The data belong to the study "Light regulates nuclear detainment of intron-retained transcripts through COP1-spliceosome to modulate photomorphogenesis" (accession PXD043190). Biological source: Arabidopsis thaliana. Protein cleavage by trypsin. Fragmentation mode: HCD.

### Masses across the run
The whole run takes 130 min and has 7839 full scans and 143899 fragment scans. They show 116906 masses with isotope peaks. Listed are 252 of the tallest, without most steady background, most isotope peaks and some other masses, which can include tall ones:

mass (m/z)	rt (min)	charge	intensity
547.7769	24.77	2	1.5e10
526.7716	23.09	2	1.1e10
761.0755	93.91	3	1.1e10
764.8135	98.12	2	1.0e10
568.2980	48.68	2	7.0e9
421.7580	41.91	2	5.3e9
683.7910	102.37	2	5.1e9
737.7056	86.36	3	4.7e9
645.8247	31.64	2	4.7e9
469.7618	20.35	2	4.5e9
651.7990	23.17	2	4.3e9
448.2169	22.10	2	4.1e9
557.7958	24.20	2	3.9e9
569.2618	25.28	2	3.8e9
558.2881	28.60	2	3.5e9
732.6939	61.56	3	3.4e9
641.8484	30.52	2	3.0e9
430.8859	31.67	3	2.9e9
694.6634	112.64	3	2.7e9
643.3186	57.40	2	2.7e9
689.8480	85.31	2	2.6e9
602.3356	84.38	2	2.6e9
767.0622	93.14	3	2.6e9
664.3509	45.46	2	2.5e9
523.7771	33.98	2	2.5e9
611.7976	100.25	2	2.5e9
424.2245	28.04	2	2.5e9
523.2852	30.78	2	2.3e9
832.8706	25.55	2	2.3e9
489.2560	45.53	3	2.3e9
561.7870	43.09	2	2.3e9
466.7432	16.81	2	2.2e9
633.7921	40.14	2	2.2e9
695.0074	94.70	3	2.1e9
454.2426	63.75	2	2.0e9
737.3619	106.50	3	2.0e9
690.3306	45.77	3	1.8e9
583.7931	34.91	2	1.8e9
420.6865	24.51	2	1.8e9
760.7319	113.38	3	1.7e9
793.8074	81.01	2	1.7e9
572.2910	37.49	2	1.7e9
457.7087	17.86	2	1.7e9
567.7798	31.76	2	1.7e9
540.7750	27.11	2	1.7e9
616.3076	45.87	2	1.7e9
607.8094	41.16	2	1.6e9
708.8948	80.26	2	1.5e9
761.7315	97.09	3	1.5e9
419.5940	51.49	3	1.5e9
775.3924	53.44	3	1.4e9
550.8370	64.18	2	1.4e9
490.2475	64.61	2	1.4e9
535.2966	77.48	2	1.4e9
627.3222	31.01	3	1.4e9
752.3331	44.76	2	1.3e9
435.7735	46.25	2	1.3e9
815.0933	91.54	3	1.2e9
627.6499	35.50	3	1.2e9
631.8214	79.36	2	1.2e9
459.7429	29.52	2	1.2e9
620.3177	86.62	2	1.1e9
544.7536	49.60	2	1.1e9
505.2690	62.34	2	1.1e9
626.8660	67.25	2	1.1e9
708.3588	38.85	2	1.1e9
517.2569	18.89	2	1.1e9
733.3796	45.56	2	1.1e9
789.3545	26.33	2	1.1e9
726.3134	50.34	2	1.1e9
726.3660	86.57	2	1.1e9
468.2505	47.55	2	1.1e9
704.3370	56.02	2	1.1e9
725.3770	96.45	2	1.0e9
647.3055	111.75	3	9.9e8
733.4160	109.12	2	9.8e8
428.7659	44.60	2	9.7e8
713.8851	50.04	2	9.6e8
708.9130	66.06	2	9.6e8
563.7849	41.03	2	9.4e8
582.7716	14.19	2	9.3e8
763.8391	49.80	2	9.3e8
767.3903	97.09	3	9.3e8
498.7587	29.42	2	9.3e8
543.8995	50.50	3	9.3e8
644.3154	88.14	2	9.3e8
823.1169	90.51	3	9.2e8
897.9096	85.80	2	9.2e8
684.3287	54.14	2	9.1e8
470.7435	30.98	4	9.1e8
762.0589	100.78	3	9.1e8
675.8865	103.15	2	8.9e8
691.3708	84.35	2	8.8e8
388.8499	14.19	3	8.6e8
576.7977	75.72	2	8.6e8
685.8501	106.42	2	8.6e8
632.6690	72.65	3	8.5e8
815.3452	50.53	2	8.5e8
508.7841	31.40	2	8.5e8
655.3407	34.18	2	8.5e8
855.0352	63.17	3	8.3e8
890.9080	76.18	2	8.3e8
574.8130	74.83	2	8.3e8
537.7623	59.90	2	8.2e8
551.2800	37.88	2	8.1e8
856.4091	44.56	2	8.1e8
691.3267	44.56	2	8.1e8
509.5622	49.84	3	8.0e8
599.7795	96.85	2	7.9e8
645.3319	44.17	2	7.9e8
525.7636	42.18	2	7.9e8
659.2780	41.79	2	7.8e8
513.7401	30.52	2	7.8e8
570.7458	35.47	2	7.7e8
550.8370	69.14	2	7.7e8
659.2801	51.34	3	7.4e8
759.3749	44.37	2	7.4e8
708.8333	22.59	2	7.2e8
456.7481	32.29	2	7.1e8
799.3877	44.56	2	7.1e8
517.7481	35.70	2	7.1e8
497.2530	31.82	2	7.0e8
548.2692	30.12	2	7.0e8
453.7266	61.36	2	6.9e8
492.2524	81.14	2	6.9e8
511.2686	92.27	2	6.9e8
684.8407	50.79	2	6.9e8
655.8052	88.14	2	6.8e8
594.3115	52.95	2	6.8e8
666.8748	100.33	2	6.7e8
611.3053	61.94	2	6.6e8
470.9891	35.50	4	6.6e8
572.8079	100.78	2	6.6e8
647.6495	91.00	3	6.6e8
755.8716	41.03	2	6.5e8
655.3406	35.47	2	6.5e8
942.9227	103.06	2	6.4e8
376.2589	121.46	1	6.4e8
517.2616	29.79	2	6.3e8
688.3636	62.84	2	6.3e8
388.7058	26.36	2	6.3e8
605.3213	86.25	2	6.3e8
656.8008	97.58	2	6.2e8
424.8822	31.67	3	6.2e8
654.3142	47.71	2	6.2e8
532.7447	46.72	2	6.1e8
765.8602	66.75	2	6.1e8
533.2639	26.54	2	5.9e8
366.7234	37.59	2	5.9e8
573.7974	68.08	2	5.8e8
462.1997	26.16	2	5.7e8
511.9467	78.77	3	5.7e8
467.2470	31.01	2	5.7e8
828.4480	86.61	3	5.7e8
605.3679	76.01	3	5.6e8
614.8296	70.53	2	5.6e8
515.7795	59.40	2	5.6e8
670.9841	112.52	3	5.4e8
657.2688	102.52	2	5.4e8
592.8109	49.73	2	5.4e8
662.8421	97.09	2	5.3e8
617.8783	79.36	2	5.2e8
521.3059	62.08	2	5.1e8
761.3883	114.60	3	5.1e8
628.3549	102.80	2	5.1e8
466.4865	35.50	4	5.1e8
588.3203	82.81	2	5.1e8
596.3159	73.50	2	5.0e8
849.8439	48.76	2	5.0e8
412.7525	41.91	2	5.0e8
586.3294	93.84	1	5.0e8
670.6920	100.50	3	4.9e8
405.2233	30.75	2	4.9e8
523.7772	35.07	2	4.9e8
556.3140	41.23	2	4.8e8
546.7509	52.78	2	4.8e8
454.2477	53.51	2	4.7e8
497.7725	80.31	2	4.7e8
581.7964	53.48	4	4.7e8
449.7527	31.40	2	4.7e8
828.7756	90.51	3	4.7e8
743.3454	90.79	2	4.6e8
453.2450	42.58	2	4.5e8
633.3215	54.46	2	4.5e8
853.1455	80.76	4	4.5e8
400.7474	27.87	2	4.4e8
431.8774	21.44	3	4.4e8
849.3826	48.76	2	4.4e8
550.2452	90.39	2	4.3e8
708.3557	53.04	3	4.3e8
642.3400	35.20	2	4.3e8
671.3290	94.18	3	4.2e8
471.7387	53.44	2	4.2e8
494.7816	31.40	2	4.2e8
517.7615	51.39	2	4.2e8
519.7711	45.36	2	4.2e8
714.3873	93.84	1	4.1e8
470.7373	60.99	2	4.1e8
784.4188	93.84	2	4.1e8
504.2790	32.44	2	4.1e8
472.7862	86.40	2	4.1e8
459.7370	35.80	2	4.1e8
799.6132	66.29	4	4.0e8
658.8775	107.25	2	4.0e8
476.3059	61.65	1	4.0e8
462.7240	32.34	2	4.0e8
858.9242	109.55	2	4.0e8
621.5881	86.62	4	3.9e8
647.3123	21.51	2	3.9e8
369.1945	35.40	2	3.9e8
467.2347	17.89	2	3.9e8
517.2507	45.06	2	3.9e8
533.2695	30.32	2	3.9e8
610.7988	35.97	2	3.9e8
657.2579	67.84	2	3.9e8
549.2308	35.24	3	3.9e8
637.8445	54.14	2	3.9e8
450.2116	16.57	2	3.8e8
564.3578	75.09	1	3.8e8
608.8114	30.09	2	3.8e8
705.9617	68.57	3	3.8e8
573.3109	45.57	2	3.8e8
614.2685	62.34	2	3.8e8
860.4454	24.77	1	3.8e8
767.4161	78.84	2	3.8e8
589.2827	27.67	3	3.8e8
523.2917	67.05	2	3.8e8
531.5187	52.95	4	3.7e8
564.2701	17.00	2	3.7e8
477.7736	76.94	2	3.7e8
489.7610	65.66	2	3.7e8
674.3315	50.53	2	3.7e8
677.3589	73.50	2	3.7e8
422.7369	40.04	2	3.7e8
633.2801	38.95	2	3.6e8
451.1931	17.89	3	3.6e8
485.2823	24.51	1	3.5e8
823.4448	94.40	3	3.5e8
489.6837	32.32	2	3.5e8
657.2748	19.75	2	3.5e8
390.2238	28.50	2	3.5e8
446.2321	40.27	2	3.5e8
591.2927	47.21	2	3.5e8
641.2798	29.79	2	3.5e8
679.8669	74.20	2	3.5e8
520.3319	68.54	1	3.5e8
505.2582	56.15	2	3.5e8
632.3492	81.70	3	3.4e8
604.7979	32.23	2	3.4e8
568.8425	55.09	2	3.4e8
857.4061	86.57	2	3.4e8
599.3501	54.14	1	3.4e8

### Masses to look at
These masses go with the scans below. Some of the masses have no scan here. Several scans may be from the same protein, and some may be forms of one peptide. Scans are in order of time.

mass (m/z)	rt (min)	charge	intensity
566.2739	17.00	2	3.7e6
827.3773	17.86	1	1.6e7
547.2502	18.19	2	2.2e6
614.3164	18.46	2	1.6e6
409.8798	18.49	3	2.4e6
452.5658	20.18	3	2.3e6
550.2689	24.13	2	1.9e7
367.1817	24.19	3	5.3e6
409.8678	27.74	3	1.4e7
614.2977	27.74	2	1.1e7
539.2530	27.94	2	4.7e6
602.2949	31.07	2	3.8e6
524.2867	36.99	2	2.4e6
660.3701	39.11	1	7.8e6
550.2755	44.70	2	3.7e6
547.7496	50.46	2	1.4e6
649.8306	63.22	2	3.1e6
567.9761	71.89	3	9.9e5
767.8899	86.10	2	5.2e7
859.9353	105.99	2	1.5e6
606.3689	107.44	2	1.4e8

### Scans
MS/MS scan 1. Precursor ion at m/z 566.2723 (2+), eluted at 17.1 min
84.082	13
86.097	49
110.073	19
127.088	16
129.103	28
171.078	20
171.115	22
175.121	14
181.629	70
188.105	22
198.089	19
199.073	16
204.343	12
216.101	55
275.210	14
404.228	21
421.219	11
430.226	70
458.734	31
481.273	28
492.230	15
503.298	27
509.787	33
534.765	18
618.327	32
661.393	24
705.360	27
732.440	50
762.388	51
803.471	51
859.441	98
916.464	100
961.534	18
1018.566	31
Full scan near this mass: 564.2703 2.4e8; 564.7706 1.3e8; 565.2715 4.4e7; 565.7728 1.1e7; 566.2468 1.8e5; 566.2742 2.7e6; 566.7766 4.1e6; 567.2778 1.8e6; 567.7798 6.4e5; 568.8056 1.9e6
Candidate: NTGPGSDVTQR
Certainty: near certain, 99%
Source protein: Pectinesterase 1 (PME1, Q43867)
Labelled peaks: 175.121 [y1] | 404.228 [y3] | 503.298 [y4] | 618.327 [y5] | 705.360 [y6] | 762.388 [y7] | 859.441 [y8] | 430.226 [y8(2+)] | 916.464 [y9] | 458.734 [y9(2+)] | 216.101 [b2] | 421.219 [y8-H2O(2+)] | 198.089 [b2-H2O] | 199.073 [b2-NH3] | 188.105 [a2]

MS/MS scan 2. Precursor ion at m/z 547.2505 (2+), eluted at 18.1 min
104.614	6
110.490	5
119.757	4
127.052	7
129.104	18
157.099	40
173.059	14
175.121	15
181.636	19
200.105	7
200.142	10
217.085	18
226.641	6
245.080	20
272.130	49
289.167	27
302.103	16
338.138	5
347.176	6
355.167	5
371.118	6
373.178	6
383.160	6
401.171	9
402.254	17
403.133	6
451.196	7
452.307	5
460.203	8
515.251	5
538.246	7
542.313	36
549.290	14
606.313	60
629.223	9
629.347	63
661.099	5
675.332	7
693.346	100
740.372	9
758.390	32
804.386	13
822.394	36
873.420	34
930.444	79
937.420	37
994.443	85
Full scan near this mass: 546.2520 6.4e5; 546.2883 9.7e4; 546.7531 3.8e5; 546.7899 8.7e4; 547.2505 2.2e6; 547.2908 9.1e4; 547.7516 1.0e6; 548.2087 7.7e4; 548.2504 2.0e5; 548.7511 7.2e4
Candidate: VGDESGM[Oxidation]INR
Certainty: near certain, 99%
Source protein: Acetolactate synthase small subunit 1, chloroplastic (AHASS1, Q93YZ7)
Labelled peaks: 175.121 [y1] | 289.167 [y2] | 402.254 [y3] | 549.290 [y4] | 606.313 [y5] | 693.346 [y6] | 347.176 [y6(2+)] | 822.394 [y7] | 937.420 [y8] | 994.443 [y9] | 157.099 [b2] | 272.130 [b3] | 401.171 [b4] | 542.313 [y5-CH4SO] | 629.347 [y6-CH4SO] | 675.332 [y6-H2O] | 758.390 [y7-CH4SO] | 804.386 [y7-H2O] | 873.420 [y8-CH4SO] | 460.203 [y8-H2O(2+)] | 930.444 [y9-CH4SO] | 383.160 [b4-H2O] | 129.104 [a2] | 373.178 [a4] | 173.059 [int GD] | 217.085 [int ES] | 245.080 [int DE] | 302.103 [int GDE]

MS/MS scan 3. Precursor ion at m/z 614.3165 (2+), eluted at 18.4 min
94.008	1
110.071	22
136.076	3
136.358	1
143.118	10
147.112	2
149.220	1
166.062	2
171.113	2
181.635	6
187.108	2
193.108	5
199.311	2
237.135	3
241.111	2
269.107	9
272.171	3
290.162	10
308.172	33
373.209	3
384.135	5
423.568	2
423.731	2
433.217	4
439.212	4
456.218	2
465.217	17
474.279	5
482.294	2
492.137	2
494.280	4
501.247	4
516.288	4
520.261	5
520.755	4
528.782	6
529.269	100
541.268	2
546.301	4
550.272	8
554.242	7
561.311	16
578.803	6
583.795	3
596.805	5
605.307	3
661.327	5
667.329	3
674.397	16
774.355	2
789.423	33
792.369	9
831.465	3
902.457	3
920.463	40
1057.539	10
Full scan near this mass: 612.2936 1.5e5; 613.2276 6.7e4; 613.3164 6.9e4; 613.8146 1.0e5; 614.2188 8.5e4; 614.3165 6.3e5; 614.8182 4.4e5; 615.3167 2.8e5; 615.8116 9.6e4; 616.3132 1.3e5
Candidate: AVHMDISGNRK
Certainty: near certain, 99%
Source protein: Small ribosomal subunit protein eS7x (RPS7C, Q8LD03)
Labelled peaks: 147.112 [y1] | 474.279 [y4] | 561.311 [y5] | 674.397 [y6] | 789.423 [y7] | 920.463 [y8] | 1057.539 [y9] | 529.269 [y9(2+)] | 578.803 [y10(2+)] | 171.113 [b2] | 308.172 [b3] | 439.212 [b4] | 554.242 [b5] | 667.329 [b6] | 541.268 [b10(2+)] | 902.457 [y8-H2O] | 520.261 [y9-H2O(2+)] | 520.755 [y9-NH3(2+)] | 290.162 [b3-H2O] | 143.118 [a2] | 605.307 [p-H2O(2+)] | 237.135 [int VH] | 241.111 [int HM-CO] | 269.107 [int HM] | 384.135 [int HMD] | 110.071 [Imm-H]

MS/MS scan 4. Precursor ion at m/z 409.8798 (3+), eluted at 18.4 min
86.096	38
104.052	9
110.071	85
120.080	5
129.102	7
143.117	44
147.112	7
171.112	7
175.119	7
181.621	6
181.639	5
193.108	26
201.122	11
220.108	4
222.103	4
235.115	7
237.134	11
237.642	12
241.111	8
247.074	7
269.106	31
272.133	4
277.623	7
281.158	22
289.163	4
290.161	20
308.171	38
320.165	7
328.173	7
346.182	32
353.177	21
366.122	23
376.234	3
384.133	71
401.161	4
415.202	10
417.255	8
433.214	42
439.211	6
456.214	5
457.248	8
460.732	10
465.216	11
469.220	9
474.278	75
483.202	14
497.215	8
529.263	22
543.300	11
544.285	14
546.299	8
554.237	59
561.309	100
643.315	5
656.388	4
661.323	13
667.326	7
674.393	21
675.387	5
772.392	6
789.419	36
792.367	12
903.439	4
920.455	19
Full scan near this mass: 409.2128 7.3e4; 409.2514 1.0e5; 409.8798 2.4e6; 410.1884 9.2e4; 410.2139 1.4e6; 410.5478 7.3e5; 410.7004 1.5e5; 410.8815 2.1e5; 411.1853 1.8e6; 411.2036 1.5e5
Same neutral mass as scan 3, in a different charge state and at about the same time. Shared peaks include scan 3's b6, y1, y4, y5, y6, y7, y8 and y9(2+).
Candidate: AVHMDISGNRK
Certainty: near certain, 99%
Source protein: Small ribosomal subunit protein eS7x (RPS7C, Q8LD03)
Labelled peaks: 147.112 [y1] | 417.255 [y3] | 474.278 [y4] | 237.642 [y4(2+)] | 561.309 [y5] | 281.158 [y5(2+)] | 674.393 [y6] | 789.419 [y7] | 920.455 [y8] | 460.732 [y8(2+)] | 529.263 [y9(2+)] | 353.177 [y9(3+)] | 171.112 [b2] | 308.171 [b3] | 439.211 [b4] | 220.108 [b4(2+)] | 554.237 [b5] | 277.623 [b5(2+)] | 667.326 [b6] | 129.102 [y1-H2O] | 457.248 [y4-NH3] | 543.300 [y5-H2O] | 544.285 [y5-NH3] | 656.388 [y6-H2O] | 772.392 [y7-NH3] | 903.439 [y8-NH3] | 290.161 [b3-H2O] | 143.117 [a2] | 201.122 [int IS] | 237.134 [int VH] | 241.111 [int HM-CO] | 247.074 [int MD] | 269.106 [int HM] | 328.173 [int GNR] | 384.133 [int HMD] | 415.202 [int SGNR] | 483.202 [int VHMD] | 497.215 [int HMDI] | 86.096 [Imm-L/I] | 104.052 [Imm-M] | 110.071 [Imm-H]

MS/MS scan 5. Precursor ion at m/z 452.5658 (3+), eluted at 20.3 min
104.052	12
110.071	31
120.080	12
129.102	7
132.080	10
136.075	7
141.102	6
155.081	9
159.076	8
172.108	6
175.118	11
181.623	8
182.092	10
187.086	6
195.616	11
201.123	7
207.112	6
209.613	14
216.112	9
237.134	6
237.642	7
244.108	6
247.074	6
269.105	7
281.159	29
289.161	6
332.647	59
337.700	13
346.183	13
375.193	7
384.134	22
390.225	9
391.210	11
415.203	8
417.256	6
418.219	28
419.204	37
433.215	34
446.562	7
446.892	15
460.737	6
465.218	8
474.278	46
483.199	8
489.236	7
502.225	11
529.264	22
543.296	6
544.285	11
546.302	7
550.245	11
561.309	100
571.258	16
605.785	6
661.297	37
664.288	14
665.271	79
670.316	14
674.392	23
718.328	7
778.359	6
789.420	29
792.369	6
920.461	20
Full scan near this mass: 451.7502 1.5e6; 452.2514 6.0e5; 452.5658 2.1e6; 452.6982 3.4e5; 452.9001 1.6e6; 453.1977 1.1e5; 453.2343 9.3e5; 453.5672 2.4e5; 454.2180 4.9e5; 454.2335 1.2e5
Against scan 3, this peptide measures about 128.06 Da heavier. The peaks in common include that scan's y4, y5, y6, y7, y8 and y9(2+).
Candidate: QAVHMDISGNRK
Certainty: near certain, 99%
Source protein: Small ribosomal subunit protein eS7x (RPS7C, Q8LD03)
Labelled peaks: 417.256 [y3] | 474.278 [y4] | 237.642 [y4(2+)] | 561.309 [y5] | 281.159 [y5(2+)] | 674.392 [y6] | 337.700 [y6(2+)] | 789.420 [y7] | 920.461 [y8] | 460.737 [y8(2+)] | 529.264 [y9(2+)] | 129.102 [y1-H2O] | 543.296 [y5-H2O] | 544.285 [y5-NH3] | 182.092 [b2-H2O] | 418.219 [b4-H2O] | 419.204 [b4-NH3] | 209.613 [b4-H2O(2+)] | 550.245 [b5-NH3] | 664.288 [b6-H2O] | 665.271 [b6-NH3] | 332.647 [b6-H2O(2+)] | 778.359 [b7-NH3] | 172.108 [a2] | 446.562 [p-H2O(3+)] | 446.892 [p-NH3(3+)] | 201.123 [int IS] | 237.134 [int VH] | 247.074 [int MD] | 269.105 [int HM] | 384.134 [int HMD] | 415.203 [int SGNR] | 483.199 [int VHMD] | 104.052 [Imm-M] | 110.071 [Imm-H]

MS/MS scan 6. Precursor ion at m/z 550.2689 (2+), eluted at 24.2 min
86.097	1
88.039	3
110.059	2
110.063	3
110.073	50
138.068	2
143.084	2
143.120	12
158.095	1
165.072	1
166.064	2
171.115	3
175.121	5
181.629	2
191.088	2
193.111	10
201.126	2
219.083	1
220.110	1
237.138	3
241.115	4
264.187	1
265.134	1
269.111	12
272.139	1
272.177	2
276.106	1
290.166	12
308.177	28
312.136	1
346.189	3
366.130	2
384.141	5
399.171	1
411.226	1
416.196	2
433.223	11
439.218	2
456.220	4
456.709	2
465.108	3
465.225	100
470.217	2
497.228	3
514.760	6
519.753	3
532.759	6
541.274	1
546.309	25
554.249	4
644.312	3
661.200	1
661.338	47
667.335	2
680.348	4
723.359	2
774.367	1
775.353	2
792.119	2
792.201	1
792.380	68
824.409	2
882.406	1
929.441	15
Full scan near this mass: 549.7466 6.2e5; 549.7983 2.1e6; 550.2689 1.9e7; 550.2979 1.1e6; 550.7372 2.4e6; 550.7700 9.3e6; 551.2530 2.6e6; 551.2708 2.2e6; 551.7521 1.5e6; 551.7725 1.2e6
Against scan 4, the neutral mass is about 128.09 Da lighter. Shared peaks include that scan's b2, b3, b4, b5 and b6. Moved by the same mass, divided by the ion's charge: that scan's y4 to 346.189 (y3 here), y5 to 433.223 (y4 here), y6 to 546.309 (y5 here), y7 to 661.338 (y6 here), y9(2+) to 465.225 (y8(2+) here).
Candidate: AVHMDISGNR
Certainty: near certain, 99%
Source protein: Small ribosomal subunit protein eS7x (RPS7C, Q8LD03)
Labelled peaks: 175.121 [y1] | 346.189 [y3] | 433.223 [y4] | 546.309 [y5] | 661.338 [y6] | 792.380 [y7] | 929.441 [y8] | 465.225 [y8(2+)] | 514.760 [y9(2+)] | 171.115 [b2] | 308.177 [b3] | 439.218 [b4] | 554.249 [b5] | 667.335 [b6] | 158.095 [y1-NH3] | 272.139 [y2-NH3] | 416.196 [y4-NH3] | 644.312 [y6-NH3] | 774.367 [y7-H2O] | 775.353 [y7-NH3] | 456.220 [y8-H2O(2+)] | 456.709 [y8-NH3(2+)] | 290.166 [b3-H2O] | 143.120 [a2] | 411.226 [a4] | 541.274 [p-H2O(2+)] | 201.126 [int IS] | 237.138 [int VH] | 241.115 [int HM-CO] | 269.111 [int HM] | 384.141 [int HMD] | 497.228 [int HMDI] | 86.097 [Imm-L/I] | 110.073 [Imm-H]

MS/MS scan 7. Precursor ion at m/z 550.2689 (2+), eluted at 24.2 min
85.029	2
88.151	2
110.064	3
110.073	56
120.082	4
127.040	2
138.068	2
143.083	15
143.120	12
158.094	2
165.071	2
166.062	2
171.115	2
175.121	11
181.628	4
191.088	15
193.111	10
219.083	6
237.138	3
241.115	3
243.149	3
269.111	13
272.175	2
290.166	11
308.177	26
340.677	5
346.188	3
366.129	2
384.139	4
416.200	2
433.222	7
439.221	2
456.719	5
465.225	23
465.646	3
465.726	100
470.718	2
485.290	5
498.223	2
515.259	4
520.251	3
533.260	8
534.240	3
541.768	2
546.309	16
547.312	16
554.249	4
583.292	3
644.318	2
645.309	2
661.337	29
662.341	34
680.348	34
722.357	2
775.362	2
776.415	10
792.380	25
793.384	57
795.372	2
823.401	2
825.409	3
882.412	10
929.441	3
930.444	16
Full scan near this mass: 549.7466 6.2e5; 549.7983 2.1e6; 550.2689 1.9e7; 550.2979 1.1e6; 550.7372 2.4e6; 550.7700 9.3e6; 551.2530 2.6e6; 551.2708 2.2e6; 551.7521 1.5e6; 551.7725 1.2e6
The same precursor as scan 6 and at about the same time. Shared peaks include scan 6's y1, y3, y4, y5, y6, y7, y8 and y8(2+).
Candidate: AVHMDISGNR
Certainty: near certain, 99%
Source protein: Small ribosomal subunit protein eS7x (RPS7C, Q8LD03)
Labelled peaks: 175.121 [y1] | 346.188 [y3] | 433.222 [y4] | 546.309 [y5] | 661.337 [y6] | 792.380 [y7] | 929.441 [y8] | 465.225 [y8(2+)] | 171.115 [b2] | 308.177 [b3] | 439.221 [b4] | 554.249 [b5] | 158.094 [y1-NH3] | 416.200 [y4-NH3] | 290.166 [b3-H2O] | 793.384 [b8-H2O] | 143.120 [a2] | 541.768 [p-NH3(2+)] | 384.139 [int HMD] | 110.073 [Imm-H]

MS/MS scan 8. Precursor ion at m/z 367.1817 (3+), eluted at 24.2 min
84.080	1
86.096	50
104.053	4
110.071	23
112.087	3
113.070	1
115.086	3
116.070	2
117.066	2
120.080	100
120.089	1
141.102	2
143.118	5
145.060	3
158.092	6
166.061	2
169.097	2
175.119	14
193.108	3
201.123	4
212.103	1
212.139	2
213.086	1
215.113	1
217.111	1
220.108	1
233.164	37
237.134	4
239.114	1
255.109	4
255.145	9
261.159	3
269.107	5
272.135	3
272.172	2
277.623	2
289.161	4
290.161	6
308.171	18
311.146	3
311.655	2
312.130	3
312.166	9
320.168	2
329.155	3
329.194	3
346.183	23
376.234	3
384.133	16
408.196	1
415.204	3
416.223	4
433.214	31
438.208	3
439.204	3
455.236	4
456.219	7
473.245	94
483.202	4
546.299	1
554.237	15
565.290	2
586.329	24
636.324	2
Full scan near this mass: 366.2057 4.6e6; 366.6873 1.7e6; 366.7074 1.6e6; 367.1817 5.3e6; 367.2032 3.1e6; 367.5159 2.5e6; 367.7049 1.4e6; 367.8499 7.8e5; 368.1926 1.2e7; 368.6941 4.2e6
The same neutral mass as scan 6, at another charge and at about the same time. The peaks in common include that scan's b3, b5, y1, y3, y4 and y5.
Candidate: AVHMDISGNR
Certainty: near certain, 99%
Source protein: Small ribosomal subunit protein eS7x (RPS7C, Q8LD03)
Labelled peaks: 175.119 [y1] | 289.161 [y2] | 346.183 [y3] | 433.214 [y4] | 217.111 [y4(2+)] | 546.299 [y5] | 308.171 [b3] | 220.108 [b4(2+)] | 554.237 [b5] | 277.623 [b5(2+)] | 158.092 [y1-NH3] | 272.135 [y2-NH3] | 329.155 [y3-NH3] | 415.204 [y4-H2O] | 290.161 [b3-H2O] | 143.118 [a2] | 384.133 [int HMD] | 483.202 [int VHMD] | 86.096 [Imm-L/I] | 104.053 [Imm-M] | 110.071 [Imm-H] | 112.087 [Imm-R-NH3]

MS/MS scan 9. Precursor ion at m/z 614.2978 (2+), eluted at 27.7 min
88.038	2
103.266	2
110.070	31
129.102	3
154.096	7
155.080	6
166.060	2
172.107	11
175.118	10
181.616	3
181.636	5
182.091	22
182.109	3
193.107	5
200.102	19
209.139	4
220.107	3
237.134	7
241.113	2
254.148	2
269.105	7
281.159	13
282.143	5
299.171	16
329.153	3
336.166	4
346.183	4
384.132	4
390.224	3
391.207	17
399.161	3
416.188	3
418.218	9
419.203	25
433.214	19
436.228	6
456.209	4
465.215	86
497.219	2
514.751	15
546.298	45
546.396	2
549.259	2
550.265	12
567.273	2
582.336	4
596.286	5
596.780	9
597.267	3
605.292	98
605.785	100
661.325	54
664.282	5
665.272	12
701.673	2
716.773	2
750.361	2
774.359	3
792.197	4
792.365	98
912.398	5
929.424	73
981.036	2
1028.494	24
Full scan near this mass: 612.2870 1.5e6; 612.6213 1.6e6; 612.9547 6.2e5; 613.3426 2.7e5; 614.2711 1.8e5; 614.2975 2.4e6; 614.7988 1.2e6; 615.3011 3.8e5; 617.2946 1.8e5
Compared with scan 8, the neutral mass is about 128.06 Da heavier. Recurring here: scan 8's y1, y3, y4 and y5. Moved by the same mass: scan 8's b3 to 436.228 (b4 here).
Candidate: QAVHMDISGNR
Certainty: near certain, 99%
Source protein: Small ribosomal subunit protein eS7x (RPS7C, Q8LD03)
Labelled peaks: 175.118 [y1] | 346.183 [y3] | 433.214 [y4] | 546.298 [y5] | 661.325 [y6] | 792.365 [y7] | 929.424 [y8] | 465.215 [y8(2+)] | 1028.494 [y9] | 514.751 [y9(2+)] | 550.265 [y10(2+)] | 200.102 [b2] | 299.171 [b3] | 436.228 [b4] | 567.273 [b5] | 329.153 [y3-NH3] | 416.188 [y4-NH3] | 774.359 [y7-H2O] | 912.398 [y8-NH3] | 456.209 [y8-H2O(2+)] | 182.091 [b2-H2O] | 281.159 [b3-H2O] | 282.143 [b3-NH3] | 418.218 [b4-H2O] | 419.203 [b4-NH3] | 549.259 [b5-H2O] | 664.282 [b6-H2O] | 665.272 [b6-NH3] | 172.107 [a2] | 605.292 [p-H2O(2+)] | 605.785 [p-NH3(2+)] | 209.139 [int VH-CO] | 237.134 [int VH] | 241.113 [int HM-CO] | 269.105 [int HM] | 384.132 [int HMD] | 497.219 [int HMDI] | 88.038 [Imm-D] | 110.070 [Imm-H]

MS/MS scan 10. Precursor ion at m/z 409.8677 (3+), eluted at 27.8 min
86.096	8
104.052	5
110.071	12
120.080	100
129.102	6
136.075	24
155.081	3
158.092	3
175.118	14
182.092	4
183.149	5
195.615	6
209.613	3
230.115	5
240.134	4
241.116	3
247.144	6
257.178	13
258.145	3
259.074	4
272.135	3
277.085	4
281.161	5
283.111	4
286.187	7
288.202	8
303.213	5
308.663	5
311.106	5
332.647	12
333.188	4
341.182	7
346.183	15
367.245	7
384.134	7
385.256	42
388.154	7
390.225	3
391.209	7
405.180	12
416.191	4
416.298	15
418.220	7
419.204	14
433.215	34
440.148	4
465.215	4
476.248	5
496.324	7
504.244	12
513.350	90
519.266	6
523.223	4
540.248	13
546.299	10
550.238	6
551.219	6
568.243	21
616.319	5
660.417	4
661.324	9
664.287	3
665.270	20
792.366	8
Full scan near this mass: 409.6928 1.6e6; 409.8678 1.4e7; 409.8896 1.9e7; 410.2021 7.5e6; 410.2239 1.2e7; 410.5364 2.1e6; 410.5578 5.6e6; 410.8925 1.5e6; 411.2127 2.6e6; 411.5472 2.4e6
Same neutral mass as scan 9, in a different charge state and at about the same time. Shared peaks include scan 9's y1, y3, y4, y5, y6, y7 and y8(2+).
Candidate: QAVHMDISGNR
Certainty: near certain, 99%
Source protein: Small ribosomal subunit protein eS7x (RPS7C, Q8LD03)
Labelled peaks: 175.118 [y1] | 346.183 [y3] | 433.215 [y4] | 546.299 [y5] | 661.324 [y6] | 792.366 [y7] | 465.215 [y8(2+)] | 158.092 [y1-NH3] | 272.135 [y2-NH3] | 416.191 [y4-NH3] | 182.092 [b2-H2O] | 281.161 [b3-H2O] | 418.220 [b4-H2O] | 419.204 [b4-NH3] | 209.613 [b4-H2O(2+)] | 550.238 [b5-NH3] | 664.287 [b6-H2O] | 665.270 [b6-NH3] | 332.647 [b6-H2O(2+)] | 240.134 [int ISG-H2O] | 258.145 [int ISG] | 384.134 [int HMD] | 86.096 [Imm-L/I] | 104.052 [Imm-M] | 110.071 [Imm-H]

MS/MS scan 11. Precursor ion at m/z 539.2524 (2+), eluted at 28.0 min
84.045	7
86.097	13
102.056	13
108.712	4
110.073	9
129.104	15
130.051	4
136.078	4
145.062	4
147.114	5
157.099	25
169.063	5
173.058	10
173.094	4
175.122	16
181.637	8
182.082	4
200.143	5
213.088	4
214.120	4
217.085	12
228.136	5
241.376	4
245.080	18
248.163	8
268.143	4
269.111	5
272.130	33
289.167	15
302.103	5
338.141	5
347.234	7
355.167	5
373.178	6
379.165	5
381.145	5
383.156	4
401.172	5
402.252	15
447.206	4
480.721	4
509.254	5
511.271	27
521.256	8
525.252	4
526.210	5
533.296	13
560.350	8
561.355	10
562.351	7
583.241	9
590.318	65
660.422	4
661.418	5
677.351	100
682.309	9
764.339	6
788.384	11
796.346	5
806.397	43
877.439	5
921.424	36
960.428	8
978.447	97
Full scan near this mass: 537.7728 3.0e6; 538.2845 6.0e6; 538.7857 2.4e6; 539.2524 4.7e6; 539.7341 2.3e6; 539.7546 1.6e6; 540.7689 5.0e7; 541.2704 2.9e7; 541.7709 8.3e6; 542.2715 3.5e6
Relative to scan 2, this peptide measures about 16.00 Da lighter. Shared peaks include that scan's b2, b3, b4, y1, y2 and y3. Moved by the same mass: that scan's y4 to 533.296, y5 to 590.318, y6 to 677.351, y7 to 806.397, y8 to 921.424.
Candidate: VGDESGMINR
Certainty: near certain, 99%
Source protein: Acetolactate synthase small subunit 1, chloroplastic (AHASS1, Q93YZ7)
Labelled peaks: 175.122 [y1] | 289.167 [y2] | 402.252 [y3] | 533.296 [y4] | 590.318 [y5] | 677.351 [y6] | 806.397 [y7] | 921.424 [y8] | 978.447 [y9] | 157.099 [b2] | 272.130 [b3] | 401.172 [b4] | 788.384 [y7-H2O] | 960.428 [y9-H2O] | 480.721 [y9-H2O(2+)] | 129.104 [a2] | 373.178 [a4] | 145.062 [int SG] | 173.058 [int GD] | 200.143 [int IN-CO] | 217.085 [int ES] | 228.136 [int IN] | 245.080 [int DE] | 302.103 [int GDE] | 84.045 [Imm-E-H2O] | 86.097 [Imm-L/I] | 102.056 [Imm-E]

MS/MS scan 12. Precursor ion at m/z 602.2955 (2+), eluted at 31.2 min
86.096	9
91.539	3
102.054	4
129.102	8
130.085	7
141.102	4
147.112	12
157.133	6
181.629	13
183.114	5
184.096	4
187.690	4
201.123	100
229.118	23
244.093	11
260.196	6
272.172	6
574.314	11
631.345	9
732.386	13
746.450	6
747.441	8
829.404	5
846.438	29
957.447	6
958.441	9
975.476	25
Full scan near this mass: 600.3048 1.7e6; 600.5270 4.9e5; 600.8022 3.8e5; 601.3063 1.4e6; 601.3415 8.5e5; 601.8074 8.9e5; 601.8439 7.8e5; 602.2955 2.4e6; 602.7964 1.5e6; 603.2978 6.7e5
Candidate: DLENTNQELK
Certainty: near certain, 99%
Source protein: Small ribosomal subunit protein eS7x (RPS7C, Q8LD03) (or a close relative)
Labelled peaks: 147.112 [y1] | 260.196 [y2] | 631.345 [y5] | 732.386 [y6] | 846.438 [y7] | 975.476 [y8] | 229.118 [b2] | 129.102 [y1-H2O] | 130.085 [y1-NH3] | 829.404 [y7-NH3] | 958.441 [y8-NH3] | 201.123 [a2] | 244.093 [int EN] | 86.096 [Imm-L/I] | 102.054 [Imm-E]

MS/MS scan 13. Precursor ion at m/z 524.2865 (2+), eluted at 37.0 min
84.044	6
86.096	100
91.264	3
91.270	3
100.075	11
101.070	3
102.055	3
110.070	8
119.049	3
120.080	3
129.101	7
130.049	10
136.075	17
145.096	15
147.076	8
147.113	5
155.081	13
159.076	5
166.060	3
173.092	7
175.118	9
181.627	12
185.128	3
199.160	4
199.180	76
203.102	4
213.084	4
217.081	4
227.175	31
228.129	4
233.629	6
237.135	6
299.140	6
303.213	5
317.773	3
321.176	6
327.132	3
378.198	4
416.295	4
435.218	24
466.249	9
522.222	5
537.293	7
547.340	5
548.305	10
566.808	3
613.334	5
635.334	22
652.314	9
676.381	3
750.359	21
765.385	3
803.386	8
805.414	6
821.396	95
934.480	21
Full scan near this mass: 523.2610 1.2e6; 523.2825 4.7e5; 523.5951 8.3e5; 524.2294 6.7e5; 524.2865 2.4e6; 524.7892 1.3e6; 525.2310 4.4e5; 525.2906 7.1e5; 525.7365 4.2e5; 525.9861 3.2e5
Candidate: ILADSLGGSSK
Certainty: near certain, 99%
Source protein: Kinesin-like protein KIN-14B (KIN14B, Q9FKP4)
Labelled peaks: 147.113 [y1] | 321.176 [y3] | 378.198 [y4] | 435.218 [y5] | 548.305 [y6] | 635.334 [y7] | 750.359 [y8] | 821.396 [y9] | 934.480 [y10] | 227.175 [b2] | 129.101 [y1-H2O] | 803.386 [y9-H2O] | 199.180 [a2] | 185.128 [int LA] | 86.096 [Imm-L/I]

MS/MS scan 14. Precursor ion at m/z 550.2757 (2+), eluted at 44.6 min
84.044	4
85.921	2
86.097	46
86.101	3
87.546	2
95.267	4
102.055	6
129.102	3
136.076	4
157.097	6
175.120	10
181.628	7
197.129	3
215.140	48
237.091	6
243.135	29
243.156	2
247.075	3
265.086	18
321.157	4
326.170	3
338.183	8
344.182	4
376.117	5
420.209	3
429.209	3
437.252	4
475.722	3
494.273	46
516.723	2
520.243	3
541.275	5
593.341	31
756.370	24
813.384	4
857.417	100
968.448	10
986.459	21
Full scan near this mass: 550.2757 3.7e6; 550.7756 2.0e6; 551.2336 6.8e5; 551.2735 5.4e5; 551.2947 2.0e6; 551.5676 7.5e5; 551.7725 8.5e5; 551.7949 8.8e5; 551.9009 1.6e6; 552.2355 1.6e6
Candidate: LETM[Dioxidation]VGVYR
Certainty: very likely, 90%
Source protein: Small ribosomal subunit protein eS7x (RPS7C, Q8LD03) (or a close relative)
Labelled peaks: 175.120 [y1] | 338.183 [y2] | 437.252 [y3] | 494.273 [y4] | 593.341 [y5] | 756.370 [y6] | 857.417 [y7] | 429.209 [y7(2+)] | 986.459 [y8] | 243.135 [b2] | 344.182 [b3] | 321.157 [y2-NH3] | 420.209 [y7-H2O(2+)] | 968.448 [y8-H2O] | 326.170 [b3-H2O] | 215.140 [a2] | 541.275 [p-H2O(2+)] | 129.102 [int VG-CO] | 157.097 [int VG] | 237.091 [int TM[Dioxidation]-CO] | 247.075 [int TM[Dioxidation]-H2O] | 265.086 [int TM[Dioxidation]] | 84.044 [Imm-E-H2O] | 86.097 [Imm-L/I] | 102.055 [Imm-E] | 136.076 [Imm-Y]

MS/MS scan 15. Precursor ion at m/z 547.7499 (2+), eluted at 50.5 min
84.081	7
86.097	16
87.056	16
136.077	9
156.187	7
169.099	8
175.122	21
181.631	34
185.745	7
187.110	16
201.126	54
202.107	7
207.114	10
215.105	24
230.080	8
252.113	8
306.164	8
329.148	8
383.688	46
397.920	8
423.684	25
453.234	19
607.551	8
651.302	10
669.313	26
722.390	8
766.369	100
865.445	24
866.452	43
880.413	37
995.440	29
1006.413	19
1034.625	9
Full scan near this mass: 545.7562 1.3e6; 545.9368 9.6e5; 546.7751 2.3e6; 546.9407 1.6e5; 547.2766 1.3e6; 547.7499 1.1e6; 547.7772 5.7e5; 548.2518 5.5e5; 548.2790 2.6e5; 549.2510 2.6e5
Candidate: VDNPSEFMR
Certainty: near certain, 99%
Source protein: Kinesin-like protein KIN-14B (KIN14B, Q9FKP4)
Labelled peaks: 175.122 [y1] | 306.164 [y2] | 453.234 [y3] | 669.313 [y5] | 766.369 [y6] | 383.688 [y6(2+)] | 880.413 [y7] | 995.440 [y8] | 215.105 [b2] | 329.148 [b3] | 651.302 [y5-H2O] | 187.110 [a2] | 230.080 [int DN] | 87.056 [Imm-N]

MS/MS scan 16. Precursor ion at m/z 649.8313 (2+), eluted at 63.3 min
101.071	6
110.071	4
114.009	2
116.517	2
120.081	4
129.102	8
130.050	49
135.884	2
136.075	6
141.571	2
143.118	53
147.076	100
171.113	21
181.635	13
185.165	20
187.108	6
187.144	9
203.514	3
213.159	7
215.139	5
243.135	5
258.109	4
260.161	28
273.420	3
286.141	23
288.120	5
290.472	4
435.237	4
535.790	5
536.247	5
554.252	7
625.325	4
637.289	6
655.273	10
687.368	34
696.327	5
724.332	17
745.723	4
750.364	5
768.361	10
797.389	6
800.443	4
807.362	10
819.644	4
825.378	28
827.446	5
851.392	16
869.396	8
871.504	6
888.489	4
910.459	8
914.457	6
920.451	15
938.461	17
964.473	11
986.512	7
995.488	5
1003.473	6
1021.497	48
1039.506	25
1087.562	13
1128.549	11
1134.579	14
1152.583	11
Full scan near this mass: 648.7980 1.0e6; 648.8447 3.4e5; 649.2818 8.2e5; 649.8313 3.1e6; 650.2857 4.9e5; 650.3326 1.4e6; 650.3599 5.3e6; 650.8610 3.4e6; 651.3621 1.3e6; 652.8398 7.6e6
Candidate: AVDVSDHTITLQ
Certainty: near certain, 98%
Source protein: Acetolactate synthase small subunit 1, chloroplastic (AHASS1, Q93YZ7)
Labelled peaks: 147.076 [y1] | 260.161 [y2] | 914.457 [y8] | 1128.549 [y10] | 171.113 [b2] | 286.141 [b3] | 724.332 [b7] | 825.378 [b8] | 938.461 [b9] | 1039.506 [b10] | 1152.583 [b11] | 130.050 [y1-NH3] | 243.135 [y2-NH3] | 807.362 [b8-H2O] | 920.451 [b9-H2O] | 1021.497 [b10-H2O] | 1134.579 [b11-H2O] | 143.118 [a2] | 696.327 [a7] | 910.459 [a9] | 187.108 [int VS] | 187.144 [int TI-CO] | 215.139 [int TI] | 101.071 [Imm-Q] | 110.071 [Imm-H]

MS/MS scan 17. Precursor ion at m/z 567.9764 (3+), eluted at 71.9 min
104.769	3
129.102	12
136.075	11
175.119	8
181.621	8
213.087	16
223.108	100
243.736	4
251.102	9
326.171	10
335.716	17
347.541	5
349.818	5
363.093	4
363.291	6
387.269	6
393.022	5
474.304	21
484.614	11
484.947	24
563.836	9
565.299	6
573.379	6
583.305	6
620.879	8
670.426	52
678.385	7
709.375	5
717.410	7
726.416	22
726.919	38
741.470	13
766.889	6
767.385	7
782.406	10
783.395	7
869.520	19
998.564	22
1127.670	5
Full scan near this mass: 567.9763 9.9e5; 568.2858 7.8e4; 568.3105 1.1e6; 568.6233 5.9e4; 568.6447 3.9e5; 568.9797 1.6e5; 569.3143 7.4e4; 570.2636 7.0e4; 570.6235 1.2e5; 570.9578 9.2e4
Candidate: SYPDLKEQAPVSVLR
Certainty: near certain, 99%
Source protein: Acetolactate synthase small subunit 1, chloroplastic (AHASS1, Q93YZ7)
Labelled peaks: 175.119 [y1] | 387.269 [y3] | 474.304 [y4] | 573.379 [y5] | 670.426 [y6] | 335.716 [y6(2+)] | 741.470 [y7] | 869.520 [y8] | 998.564 [y9] | 563.836 [y10(2+)] | 726.416 [y13(2+)] | 484.614 [y13(3+)] | 251.102 [b2] | 717.410 [y13-H2O(2+)] | 223.108 [a2] | 213.087 [int PD] | 326.171 [int PDL] | 583.305 [int PDLKE] | 136.075 [Imm-Y] | 726.919 [y13(2+) isotope]

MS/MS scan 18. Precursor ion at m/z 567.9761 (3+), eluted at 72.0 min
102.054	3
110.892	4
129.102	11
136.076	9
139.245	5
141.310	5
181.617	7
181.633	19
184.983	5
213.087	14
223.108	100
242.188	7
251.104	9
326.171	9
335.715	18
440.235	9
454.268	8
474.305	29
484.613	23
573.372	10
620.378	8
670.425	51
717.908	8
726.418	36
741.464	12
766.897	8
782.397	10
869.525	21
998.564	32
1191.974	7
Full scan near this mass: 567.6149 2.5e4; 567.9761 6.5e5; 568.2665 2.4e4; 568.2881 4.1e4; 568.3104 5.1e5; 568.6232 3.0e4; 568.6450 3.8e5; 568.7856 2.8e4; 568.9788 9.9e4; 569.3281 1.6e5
The same precursor as scan 17 and at about the same time. The peaks in common include scan 17's y5, y6, y6(2+), y7, y8, y9, y13(2+) and y13(3+).
Candidate: SYPDLKEQAPVSVLR
Certainty: near certain, 99%
Source protein: Acetolactate synthase small subunit 1, chloroplastic (AHASS1, Q93YZ7)
Labelled peaks: 474.305 [y4] | 573.372 [y5] | 670.425 [y6] | 335.715 [y6(2+)] | 741.464 [y7] | 869.525 [y8] | 998.564 [y9] | 620.378 [y11(2+)] | 726.418 [y13(2+)] | 484.613 [y13(3+)] | 251.104 [b2] | 717.908 [y13-NH3(2+)] | 223.108 [a2] | 213.087 [int PD] | 242.188 [int LK] | 326.171 [int PDL] | 454.268 [int PDLK] | 102.054 [Imm-E] | 136.076 [Imm-Y]

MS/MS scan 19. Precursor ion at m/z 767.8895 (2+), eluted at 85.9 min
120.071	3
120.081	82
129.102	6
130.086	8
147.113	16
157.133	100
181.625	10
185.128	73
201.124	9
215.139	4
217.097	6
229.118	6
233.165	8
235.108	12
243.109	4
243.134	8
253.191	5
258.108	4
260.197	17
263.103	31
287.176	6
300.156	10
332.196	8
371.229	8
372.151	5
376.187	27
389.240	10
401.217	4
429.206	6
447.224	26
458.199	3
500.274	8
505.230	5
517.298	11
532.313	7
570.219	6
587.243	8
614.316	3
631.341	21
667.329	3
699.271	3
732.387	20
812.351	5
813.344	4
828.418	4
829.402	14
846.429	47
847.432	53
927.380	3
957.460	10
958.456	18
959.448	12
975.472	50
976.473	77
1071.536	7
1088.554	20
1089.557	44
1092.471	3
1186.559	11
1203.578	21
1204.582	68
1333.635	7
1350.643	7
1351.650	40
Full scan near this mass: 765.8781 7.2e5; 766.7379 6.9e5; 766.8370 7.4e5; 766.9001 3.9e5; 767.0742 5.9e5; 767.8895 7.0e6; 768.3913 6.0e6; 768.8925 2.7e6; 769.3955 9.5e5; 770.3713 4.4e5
Against scan 12, the neutral mass is about 331.19 Da heavier. The peaks in common include that scan's y1, y2, y5, y6, y7 and y8.
Candidate: ALFDLENTNQELK
Certainty: near certain, 99%
Source protein: Small ribosomal subunit protein eS7x (RPS7C, Q8LD03) (or a close relative)
Labelled peaks: 147.113 [y1] | 260.197 [y2] | 389.240 [y3] | 517.298 [y4] | 631.341 [y5] | 732.387 [y6] | 846.429 [y7] | 975.472 [y8] | 1088.554 [y9] | 1203.578 [y10] | 1350.643 [y11] | 185.128 [b2] | 332.196 [b3] | 447.224 [b4] | 129.102 [y1-H2O] | 130.086 [y1-NH3] | 371.229 [y3-H2O] | 500.274 [y4-NH3] | 614.316 [y5-NH3] | 828.418 [y7-H2O] | 829.402 [y7-NH3] | 957.460 [y8-H2O] | 1071.536 [y9-NH3] | 1186.559 [y10-NH3] | 1333.635 [y11-NH3] | 157.133 [a2] | 201.124 [int DL-CO] | 215.139 [int LE-CO] | 229.118 [int DL] | 235.108 [int FD-CO] | 243.109 [int NQ] | 243.134 [int LE] | 258.108 [int QE] | 263.103 [int FD] | 372.151 [int NQE] | 376.187 [int LFD] | 458.199 [int NTNQ] | 505.230 [int FDLE] | 120.081 [Imm-F]

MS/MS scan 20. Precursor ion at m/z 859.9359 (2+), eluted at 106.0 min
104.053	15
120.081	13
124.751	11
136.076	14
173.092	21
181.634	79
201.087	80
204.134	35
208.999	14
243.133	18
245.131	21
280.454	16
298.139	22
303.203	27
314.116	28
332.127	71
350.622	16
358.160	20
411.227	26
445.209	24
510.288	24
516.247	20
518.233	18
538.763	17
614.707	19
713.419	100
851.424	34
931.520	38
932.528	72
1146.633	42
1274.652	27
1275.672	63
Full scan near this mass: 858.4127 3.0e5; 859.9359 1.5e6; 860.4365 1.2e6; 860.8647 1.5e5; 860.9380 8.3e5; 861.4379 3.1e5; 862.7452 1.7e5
Candidate: EAMLEDVAFPAEIVGK
Certainty: very likely, 90%
Source protein: Small ribosomal subunit protein eS7x (RPS7C, Q8LD03)
Labelled peaks: 204.134 [y2] | 303.203 [y3] | 713.419 [y7] | 931.520 [y9] | 1274.652 [y12] | 201.087 [b2] | 332.127 [b3] | 445.209 [b4] | 314.116 [b3-H2O] | 173.092 [a2] | 851.424 [p-NH3(2+)] | 243.133 [int LE] | 245.131 [int ML] | 298.139 [int PAE] | 358.160 [int LED] | 510.288 [int PAEIV] | 104.053 [Imm-M] | 120.081 [Imm-F]

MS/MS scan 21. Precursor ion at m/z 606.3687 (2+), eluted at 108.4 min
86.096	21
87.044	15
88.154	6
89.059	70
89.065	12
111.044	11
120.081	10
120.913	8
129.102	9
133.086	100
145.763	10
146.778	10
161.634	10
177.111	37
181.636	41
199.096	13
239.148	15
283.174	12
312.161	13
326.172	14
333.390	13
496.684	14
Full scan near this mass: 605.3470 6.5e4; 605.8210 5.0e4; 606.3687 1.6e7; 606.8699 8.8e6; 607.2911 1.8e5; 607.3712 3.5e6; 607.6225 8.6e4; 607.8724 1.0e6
Candidate: no peptide assigned

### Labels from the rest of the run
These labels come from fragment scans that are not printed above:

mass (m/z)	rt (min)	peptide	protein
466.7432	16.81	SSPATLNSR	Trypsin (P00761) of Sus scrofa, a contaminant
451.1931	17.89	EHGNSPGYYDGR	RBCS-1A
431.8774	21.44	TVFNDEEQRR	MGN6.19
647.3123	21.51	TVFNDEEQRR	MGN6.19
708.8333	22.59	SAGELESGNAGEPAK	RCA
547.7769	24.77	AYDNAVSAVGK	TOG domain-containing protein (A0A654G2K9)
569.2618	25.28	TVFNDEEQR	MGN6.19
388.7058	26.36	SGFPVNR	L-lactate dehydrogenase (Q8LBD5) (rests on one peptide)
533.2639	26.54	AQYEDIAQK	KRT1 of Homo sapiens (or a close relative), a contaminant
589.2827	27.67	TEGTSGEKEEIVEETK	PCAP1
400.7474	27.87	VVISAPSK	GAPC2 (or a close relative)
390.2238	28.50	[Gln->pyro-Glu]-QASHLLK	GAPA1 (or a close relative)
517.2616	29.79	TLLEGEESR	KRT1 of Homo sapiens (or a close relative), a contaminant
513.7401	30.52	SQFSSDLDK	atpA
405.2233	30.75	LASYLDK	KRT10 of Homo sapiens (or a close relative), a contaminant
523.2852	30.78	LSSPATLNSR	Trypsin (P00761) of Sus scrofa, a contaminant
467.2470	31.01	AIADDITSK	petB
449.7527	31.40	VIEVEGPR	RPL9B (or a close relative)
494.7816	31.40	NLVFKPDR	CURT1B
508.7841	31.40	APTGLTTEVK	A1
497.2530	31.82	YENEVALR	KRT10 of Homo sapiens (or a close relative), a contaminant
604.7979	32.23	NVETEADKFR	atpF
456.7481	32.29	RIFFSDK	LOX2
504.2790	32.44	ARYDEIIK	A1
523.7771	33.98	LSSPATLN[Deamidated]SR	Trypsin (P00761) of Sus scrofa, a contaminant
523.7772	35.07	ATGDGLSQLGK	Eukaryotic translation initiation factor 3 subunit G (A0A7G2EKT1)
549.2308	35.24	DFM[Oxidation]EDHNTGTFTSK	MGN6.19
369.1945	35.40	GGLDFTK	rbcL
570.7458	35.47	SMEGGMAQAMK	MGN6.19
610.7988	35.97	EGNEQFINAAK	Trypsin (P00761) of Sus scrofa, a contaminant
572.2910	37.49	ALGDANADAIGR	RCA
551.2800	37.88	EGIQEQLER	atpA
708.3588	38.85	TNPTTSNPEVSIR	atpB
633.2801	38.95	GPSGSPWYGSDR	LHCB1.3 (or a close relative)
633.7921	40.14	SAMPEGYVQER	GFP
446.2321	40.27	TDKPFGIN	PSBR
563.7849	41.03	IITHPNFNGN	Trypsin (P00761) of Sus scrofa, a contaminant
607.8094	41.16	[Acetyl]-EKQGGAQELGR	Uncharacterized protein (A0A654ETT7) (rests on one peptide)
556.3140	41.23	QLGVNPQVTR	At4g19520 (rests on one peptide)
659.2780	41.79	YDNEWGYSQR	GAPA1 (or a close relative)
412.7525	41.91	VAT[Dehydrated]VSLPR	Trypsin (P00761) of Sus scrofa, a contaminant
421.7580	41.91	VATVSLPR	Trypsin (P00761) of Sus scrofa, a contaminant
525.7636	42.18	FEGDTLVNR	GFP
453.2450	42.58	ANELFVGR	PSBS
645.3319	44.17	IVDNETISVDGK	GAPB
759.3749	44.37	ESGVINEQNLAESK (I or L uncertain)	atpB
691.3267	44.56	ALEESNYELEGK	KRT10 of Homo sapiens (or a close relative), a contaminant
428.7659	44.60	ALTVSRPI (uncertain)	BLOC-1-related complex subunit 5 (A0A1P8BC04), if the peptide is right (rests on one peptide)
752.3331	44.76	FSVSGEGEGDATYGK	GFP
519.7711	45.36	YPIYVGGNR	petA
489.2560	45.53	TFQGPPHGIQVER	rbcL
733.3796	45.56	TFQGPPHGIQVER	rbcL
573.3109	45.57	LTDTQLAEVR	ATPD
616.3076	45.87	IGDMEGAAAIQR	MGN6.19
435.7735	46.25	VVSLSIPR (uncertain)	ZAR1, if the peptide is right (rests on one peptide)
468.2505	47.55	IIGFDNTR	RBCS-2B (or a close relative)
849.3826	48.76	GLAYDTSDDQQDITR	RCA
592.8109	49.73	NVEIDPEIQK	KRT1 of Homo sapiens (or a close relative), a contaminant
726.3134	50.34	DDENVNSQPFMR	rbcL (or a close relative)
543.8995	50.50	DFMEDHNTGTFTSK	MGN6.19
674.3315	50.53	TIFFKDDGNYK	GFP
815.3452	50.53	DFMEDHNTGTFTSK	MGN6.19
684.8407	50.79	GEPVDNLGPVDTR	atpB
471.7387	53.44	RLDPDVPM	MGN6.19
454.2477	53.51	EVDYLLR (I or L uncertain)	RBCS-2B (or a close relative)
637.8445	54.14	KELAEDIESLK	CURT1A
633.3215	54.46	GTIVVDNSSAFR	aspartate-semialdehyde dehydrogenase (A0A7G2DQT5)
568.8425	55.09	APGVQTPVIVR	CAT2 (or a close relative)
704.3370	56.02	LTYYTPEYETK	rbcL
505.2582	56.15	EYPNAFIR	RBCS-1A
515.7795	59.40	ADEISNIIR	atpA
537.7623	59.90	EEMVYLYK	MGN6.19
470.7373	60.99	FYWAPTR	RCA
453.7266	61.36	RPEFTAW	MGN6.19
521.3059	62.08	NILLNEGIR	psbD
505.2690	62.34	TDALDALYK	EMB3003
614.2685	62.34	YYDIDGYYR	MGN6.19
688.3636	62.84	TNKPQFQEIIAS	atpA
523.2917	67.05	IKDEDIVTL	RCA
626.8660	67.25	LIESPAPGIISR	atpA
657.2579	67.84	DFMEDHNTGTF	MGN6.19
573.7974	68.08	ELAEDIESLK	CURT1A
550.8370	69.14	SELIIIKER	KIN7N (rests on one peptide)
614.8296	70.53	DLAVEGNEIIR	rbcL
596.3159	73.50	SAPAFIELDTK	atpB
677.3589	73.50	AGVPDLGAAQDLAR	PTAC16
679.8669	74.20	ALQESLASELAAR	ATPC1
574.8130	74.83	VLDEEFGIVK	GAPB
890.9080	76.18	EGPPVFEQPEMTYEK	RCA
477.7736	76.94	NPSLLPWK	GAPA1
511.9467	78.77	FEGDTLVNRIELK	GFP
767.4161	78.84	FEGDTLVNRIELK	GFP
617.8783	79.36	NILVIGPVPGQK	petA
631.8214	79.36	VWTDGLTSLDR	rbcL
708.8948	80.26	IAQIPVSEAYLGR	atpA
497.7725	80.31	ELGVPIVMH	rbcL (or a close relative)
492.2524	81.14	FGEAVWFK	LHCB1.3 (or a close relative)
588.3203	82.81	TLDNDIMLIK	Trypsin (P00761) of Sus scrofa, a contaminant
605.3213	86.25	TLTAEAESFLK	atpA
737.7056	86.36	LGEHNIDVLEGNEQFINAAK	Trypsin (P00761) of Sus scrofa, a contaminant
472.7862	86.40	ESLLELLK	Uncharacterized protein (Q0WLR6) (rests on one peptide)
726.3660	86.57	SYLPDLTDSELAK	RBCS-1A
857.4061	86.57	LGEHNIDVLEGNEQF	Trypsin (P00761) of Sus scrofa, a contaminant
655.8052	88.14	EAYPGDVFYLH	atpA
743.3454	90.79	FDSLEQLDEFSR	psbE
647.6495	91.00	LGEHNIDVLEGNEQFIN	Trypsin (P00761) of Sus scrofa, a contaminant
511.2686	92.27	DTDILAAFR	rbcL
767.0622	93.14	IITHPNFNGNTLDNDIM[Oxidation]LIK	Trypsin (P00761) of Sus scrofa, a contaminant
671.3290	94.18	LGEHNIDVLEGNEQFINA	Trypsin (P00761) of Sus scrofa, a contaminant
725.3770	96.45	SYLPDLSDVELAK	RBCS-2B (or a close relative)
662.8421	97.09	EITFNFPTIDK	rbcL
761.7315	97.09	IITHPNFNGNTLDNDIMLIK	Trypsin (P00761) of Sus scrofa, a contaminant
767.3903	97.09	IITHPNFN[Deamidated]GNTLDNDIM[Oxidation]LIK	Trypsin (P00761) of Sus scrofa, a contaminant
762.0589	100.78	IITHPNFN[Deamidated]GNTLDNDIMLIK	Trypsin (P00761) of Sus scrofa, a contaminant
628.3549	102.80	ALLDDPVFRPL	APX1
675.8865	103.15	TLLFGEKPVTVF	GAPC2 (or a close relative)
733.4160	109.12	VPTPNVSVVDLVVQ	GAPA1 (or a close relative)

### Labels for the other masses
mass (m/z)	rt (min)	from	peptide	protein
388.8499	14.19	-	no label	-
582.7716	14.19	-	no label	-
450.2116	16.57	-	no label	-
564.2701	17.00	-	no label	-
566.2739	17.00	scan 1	NTGPGSDVTQR	PME1
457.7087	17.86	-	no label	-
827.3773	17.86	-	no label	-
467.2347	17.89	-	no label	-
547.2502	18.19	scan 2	VGDESGM[Oxidation]INR	AHASS1
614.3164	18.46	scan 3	AVHMDISGNRK	RPS7C
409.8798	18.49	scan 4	AVHMDISGNRK	RPS7C
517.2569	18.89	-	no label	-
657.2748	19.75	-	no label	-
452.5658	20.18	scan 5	QAVHMDISGNRK	RPS7C
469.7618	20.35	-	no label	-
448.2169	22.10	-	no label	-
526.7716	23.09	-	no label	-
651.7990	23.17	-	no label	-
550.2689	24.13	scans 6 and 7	AVHMDISGNR	RPS7C
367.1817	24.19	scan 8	AVHMDISGNR	RPS7C
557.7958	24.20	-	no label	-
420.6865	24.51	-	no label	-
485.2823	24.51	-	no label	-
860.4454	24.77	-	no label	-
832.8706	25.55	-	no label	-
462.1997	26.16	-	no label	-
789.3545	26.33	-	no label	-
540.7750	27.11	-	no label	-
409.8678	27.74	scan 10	QAVHMDISGNR	RPS7C
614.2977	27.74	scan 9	QAVHMDISGNR	RPS7C
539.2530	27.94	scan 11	VGDESGMINR	AHASS1
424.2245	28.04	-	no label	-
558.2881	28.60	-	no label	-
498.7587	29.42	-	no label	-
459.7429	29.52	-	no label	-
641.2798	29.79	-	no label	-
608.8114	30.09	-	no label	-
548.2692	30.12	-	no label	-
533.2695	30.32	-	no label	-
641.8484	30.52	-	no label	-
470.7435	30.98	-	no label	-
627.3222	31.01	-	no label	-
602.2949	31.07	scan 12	DLENTNQELK	RPS7C (or a close relative)
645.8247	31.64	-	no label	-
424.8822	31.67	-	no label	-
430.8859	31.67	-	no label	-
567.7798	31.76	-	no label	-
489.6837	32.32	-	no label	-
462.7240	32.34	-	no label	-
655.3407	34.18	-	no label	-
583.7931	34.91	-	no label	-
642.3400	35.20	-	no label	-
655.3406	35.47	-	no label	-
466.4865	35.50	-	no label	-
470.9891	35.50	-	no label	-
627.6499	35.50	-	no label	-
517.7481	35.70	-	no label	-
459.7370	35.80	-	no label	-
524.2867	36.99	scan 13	ILADSLGGSSK	KIN14B
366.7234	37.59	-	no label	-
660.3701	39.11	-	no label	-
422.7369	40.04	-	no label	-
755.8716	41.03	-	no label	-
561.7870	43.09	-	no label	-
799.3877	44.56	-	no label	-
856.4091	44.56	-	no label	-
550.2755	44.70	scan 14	LETM[Dioxidation]VGVYR	RPS7C (or a close relative)
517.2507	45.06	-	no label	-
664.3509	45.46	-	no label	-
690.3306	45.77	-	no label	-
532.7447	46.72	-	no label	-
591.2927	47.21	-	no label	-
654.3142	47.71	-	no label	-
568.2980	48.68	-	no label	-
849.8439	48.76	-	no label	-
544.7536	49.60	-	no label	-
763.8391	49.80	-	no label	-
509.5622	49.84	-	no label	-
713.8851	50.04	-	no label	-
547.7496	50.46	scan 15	VDNPSEFMR	KIN14B
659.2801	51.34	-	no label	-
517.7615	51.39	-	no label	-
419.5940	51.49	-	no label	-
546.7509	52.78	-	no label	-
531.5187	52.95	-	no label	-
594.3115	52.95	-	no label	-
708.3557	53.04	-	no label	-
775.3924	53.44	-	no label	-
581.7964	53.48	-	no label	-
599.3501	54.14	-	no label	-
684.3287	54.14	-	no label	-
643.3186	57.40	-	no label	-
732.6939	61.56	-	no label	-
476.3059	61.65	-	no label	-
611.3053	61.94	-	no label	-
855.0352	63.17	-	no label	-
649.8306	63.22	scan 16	AVDVSDHTITLQ	AHASS1
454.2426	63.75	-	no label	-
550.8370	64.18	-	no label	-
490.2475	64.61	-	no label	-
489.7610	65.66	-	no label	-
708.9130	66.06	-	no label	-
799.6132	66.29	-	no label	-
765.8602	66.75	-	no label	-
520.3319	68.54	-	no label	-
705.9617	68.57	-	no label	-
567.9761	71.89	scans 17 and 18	SYPDLKEQAPVSVLR	AHASS1
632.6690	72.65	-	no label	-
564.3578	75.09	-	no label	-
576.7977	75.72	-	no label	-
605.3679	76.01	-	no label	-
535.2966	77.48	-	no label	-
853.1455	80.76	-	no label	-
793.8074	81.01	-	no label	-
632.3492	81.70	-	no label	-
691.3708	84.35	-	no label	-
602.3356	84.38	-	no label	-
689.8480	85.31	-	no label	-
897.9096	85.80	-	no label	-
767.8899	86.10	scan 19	ALFDLENTNQELK	RPS7C (or a close relative)
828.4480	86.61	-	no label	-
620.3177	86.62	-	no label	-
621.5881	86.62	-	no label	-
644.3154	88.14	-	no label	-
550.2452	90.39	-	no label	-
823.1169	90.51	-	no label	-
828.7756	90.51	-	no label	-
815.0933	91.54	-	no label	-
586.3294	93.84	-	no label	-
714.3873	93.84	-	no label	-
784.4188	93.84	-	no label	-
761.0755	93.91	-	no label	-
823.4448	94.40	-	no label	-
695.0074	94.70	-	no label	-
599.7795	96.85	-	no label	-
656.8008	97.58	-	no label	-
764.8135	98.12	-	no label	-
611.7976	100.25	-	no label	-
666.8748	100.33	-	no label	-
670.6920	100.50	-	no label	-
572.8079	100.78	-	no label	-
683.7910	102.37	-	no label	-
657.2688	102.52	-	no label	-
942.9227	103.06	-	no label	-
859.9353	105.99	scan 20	EAMLEDVAFPAEIVGK	RPS7C
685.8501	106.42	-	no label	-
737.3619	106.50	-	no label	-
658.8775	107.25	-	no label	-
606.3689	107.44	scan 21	probably an ethoxylated polymer, one of a series with steps of C2H4O	-
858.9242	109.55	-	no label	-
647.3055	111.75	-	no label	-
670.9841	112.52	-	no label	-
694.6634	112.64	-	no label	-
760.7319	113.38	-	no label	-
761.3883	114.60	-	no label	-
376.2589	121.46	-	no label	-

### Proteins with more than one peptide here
- Scans 2, 11, 16, 17 and 18: 3 peptides of Acetolactate synthase small subunit 1, chloroplastic (AHASS1, Q93YZ7). These scans cover residues 93-102, 254-268 and 429-440 of its 491 residues.
- Scans 3, 4, 5, 6, 7, 8, 9, 10, 12, 14, 19 and 20: 8 peptides of Small ribosomal subunit protein eS7x (RPS7C, Q8LD03). These scans cover residues 26-38, 48-59, 124-139 and 167-175 of its 190 residues. 3 of the peptides could also come from a close relative.
- Scans 13 and 15: 2 peptides of Kinesin-like protein KIN-14B (KIN14B, Q9FKP4). These scans cover residues 304-312 and 412-422 of its 1264 residues.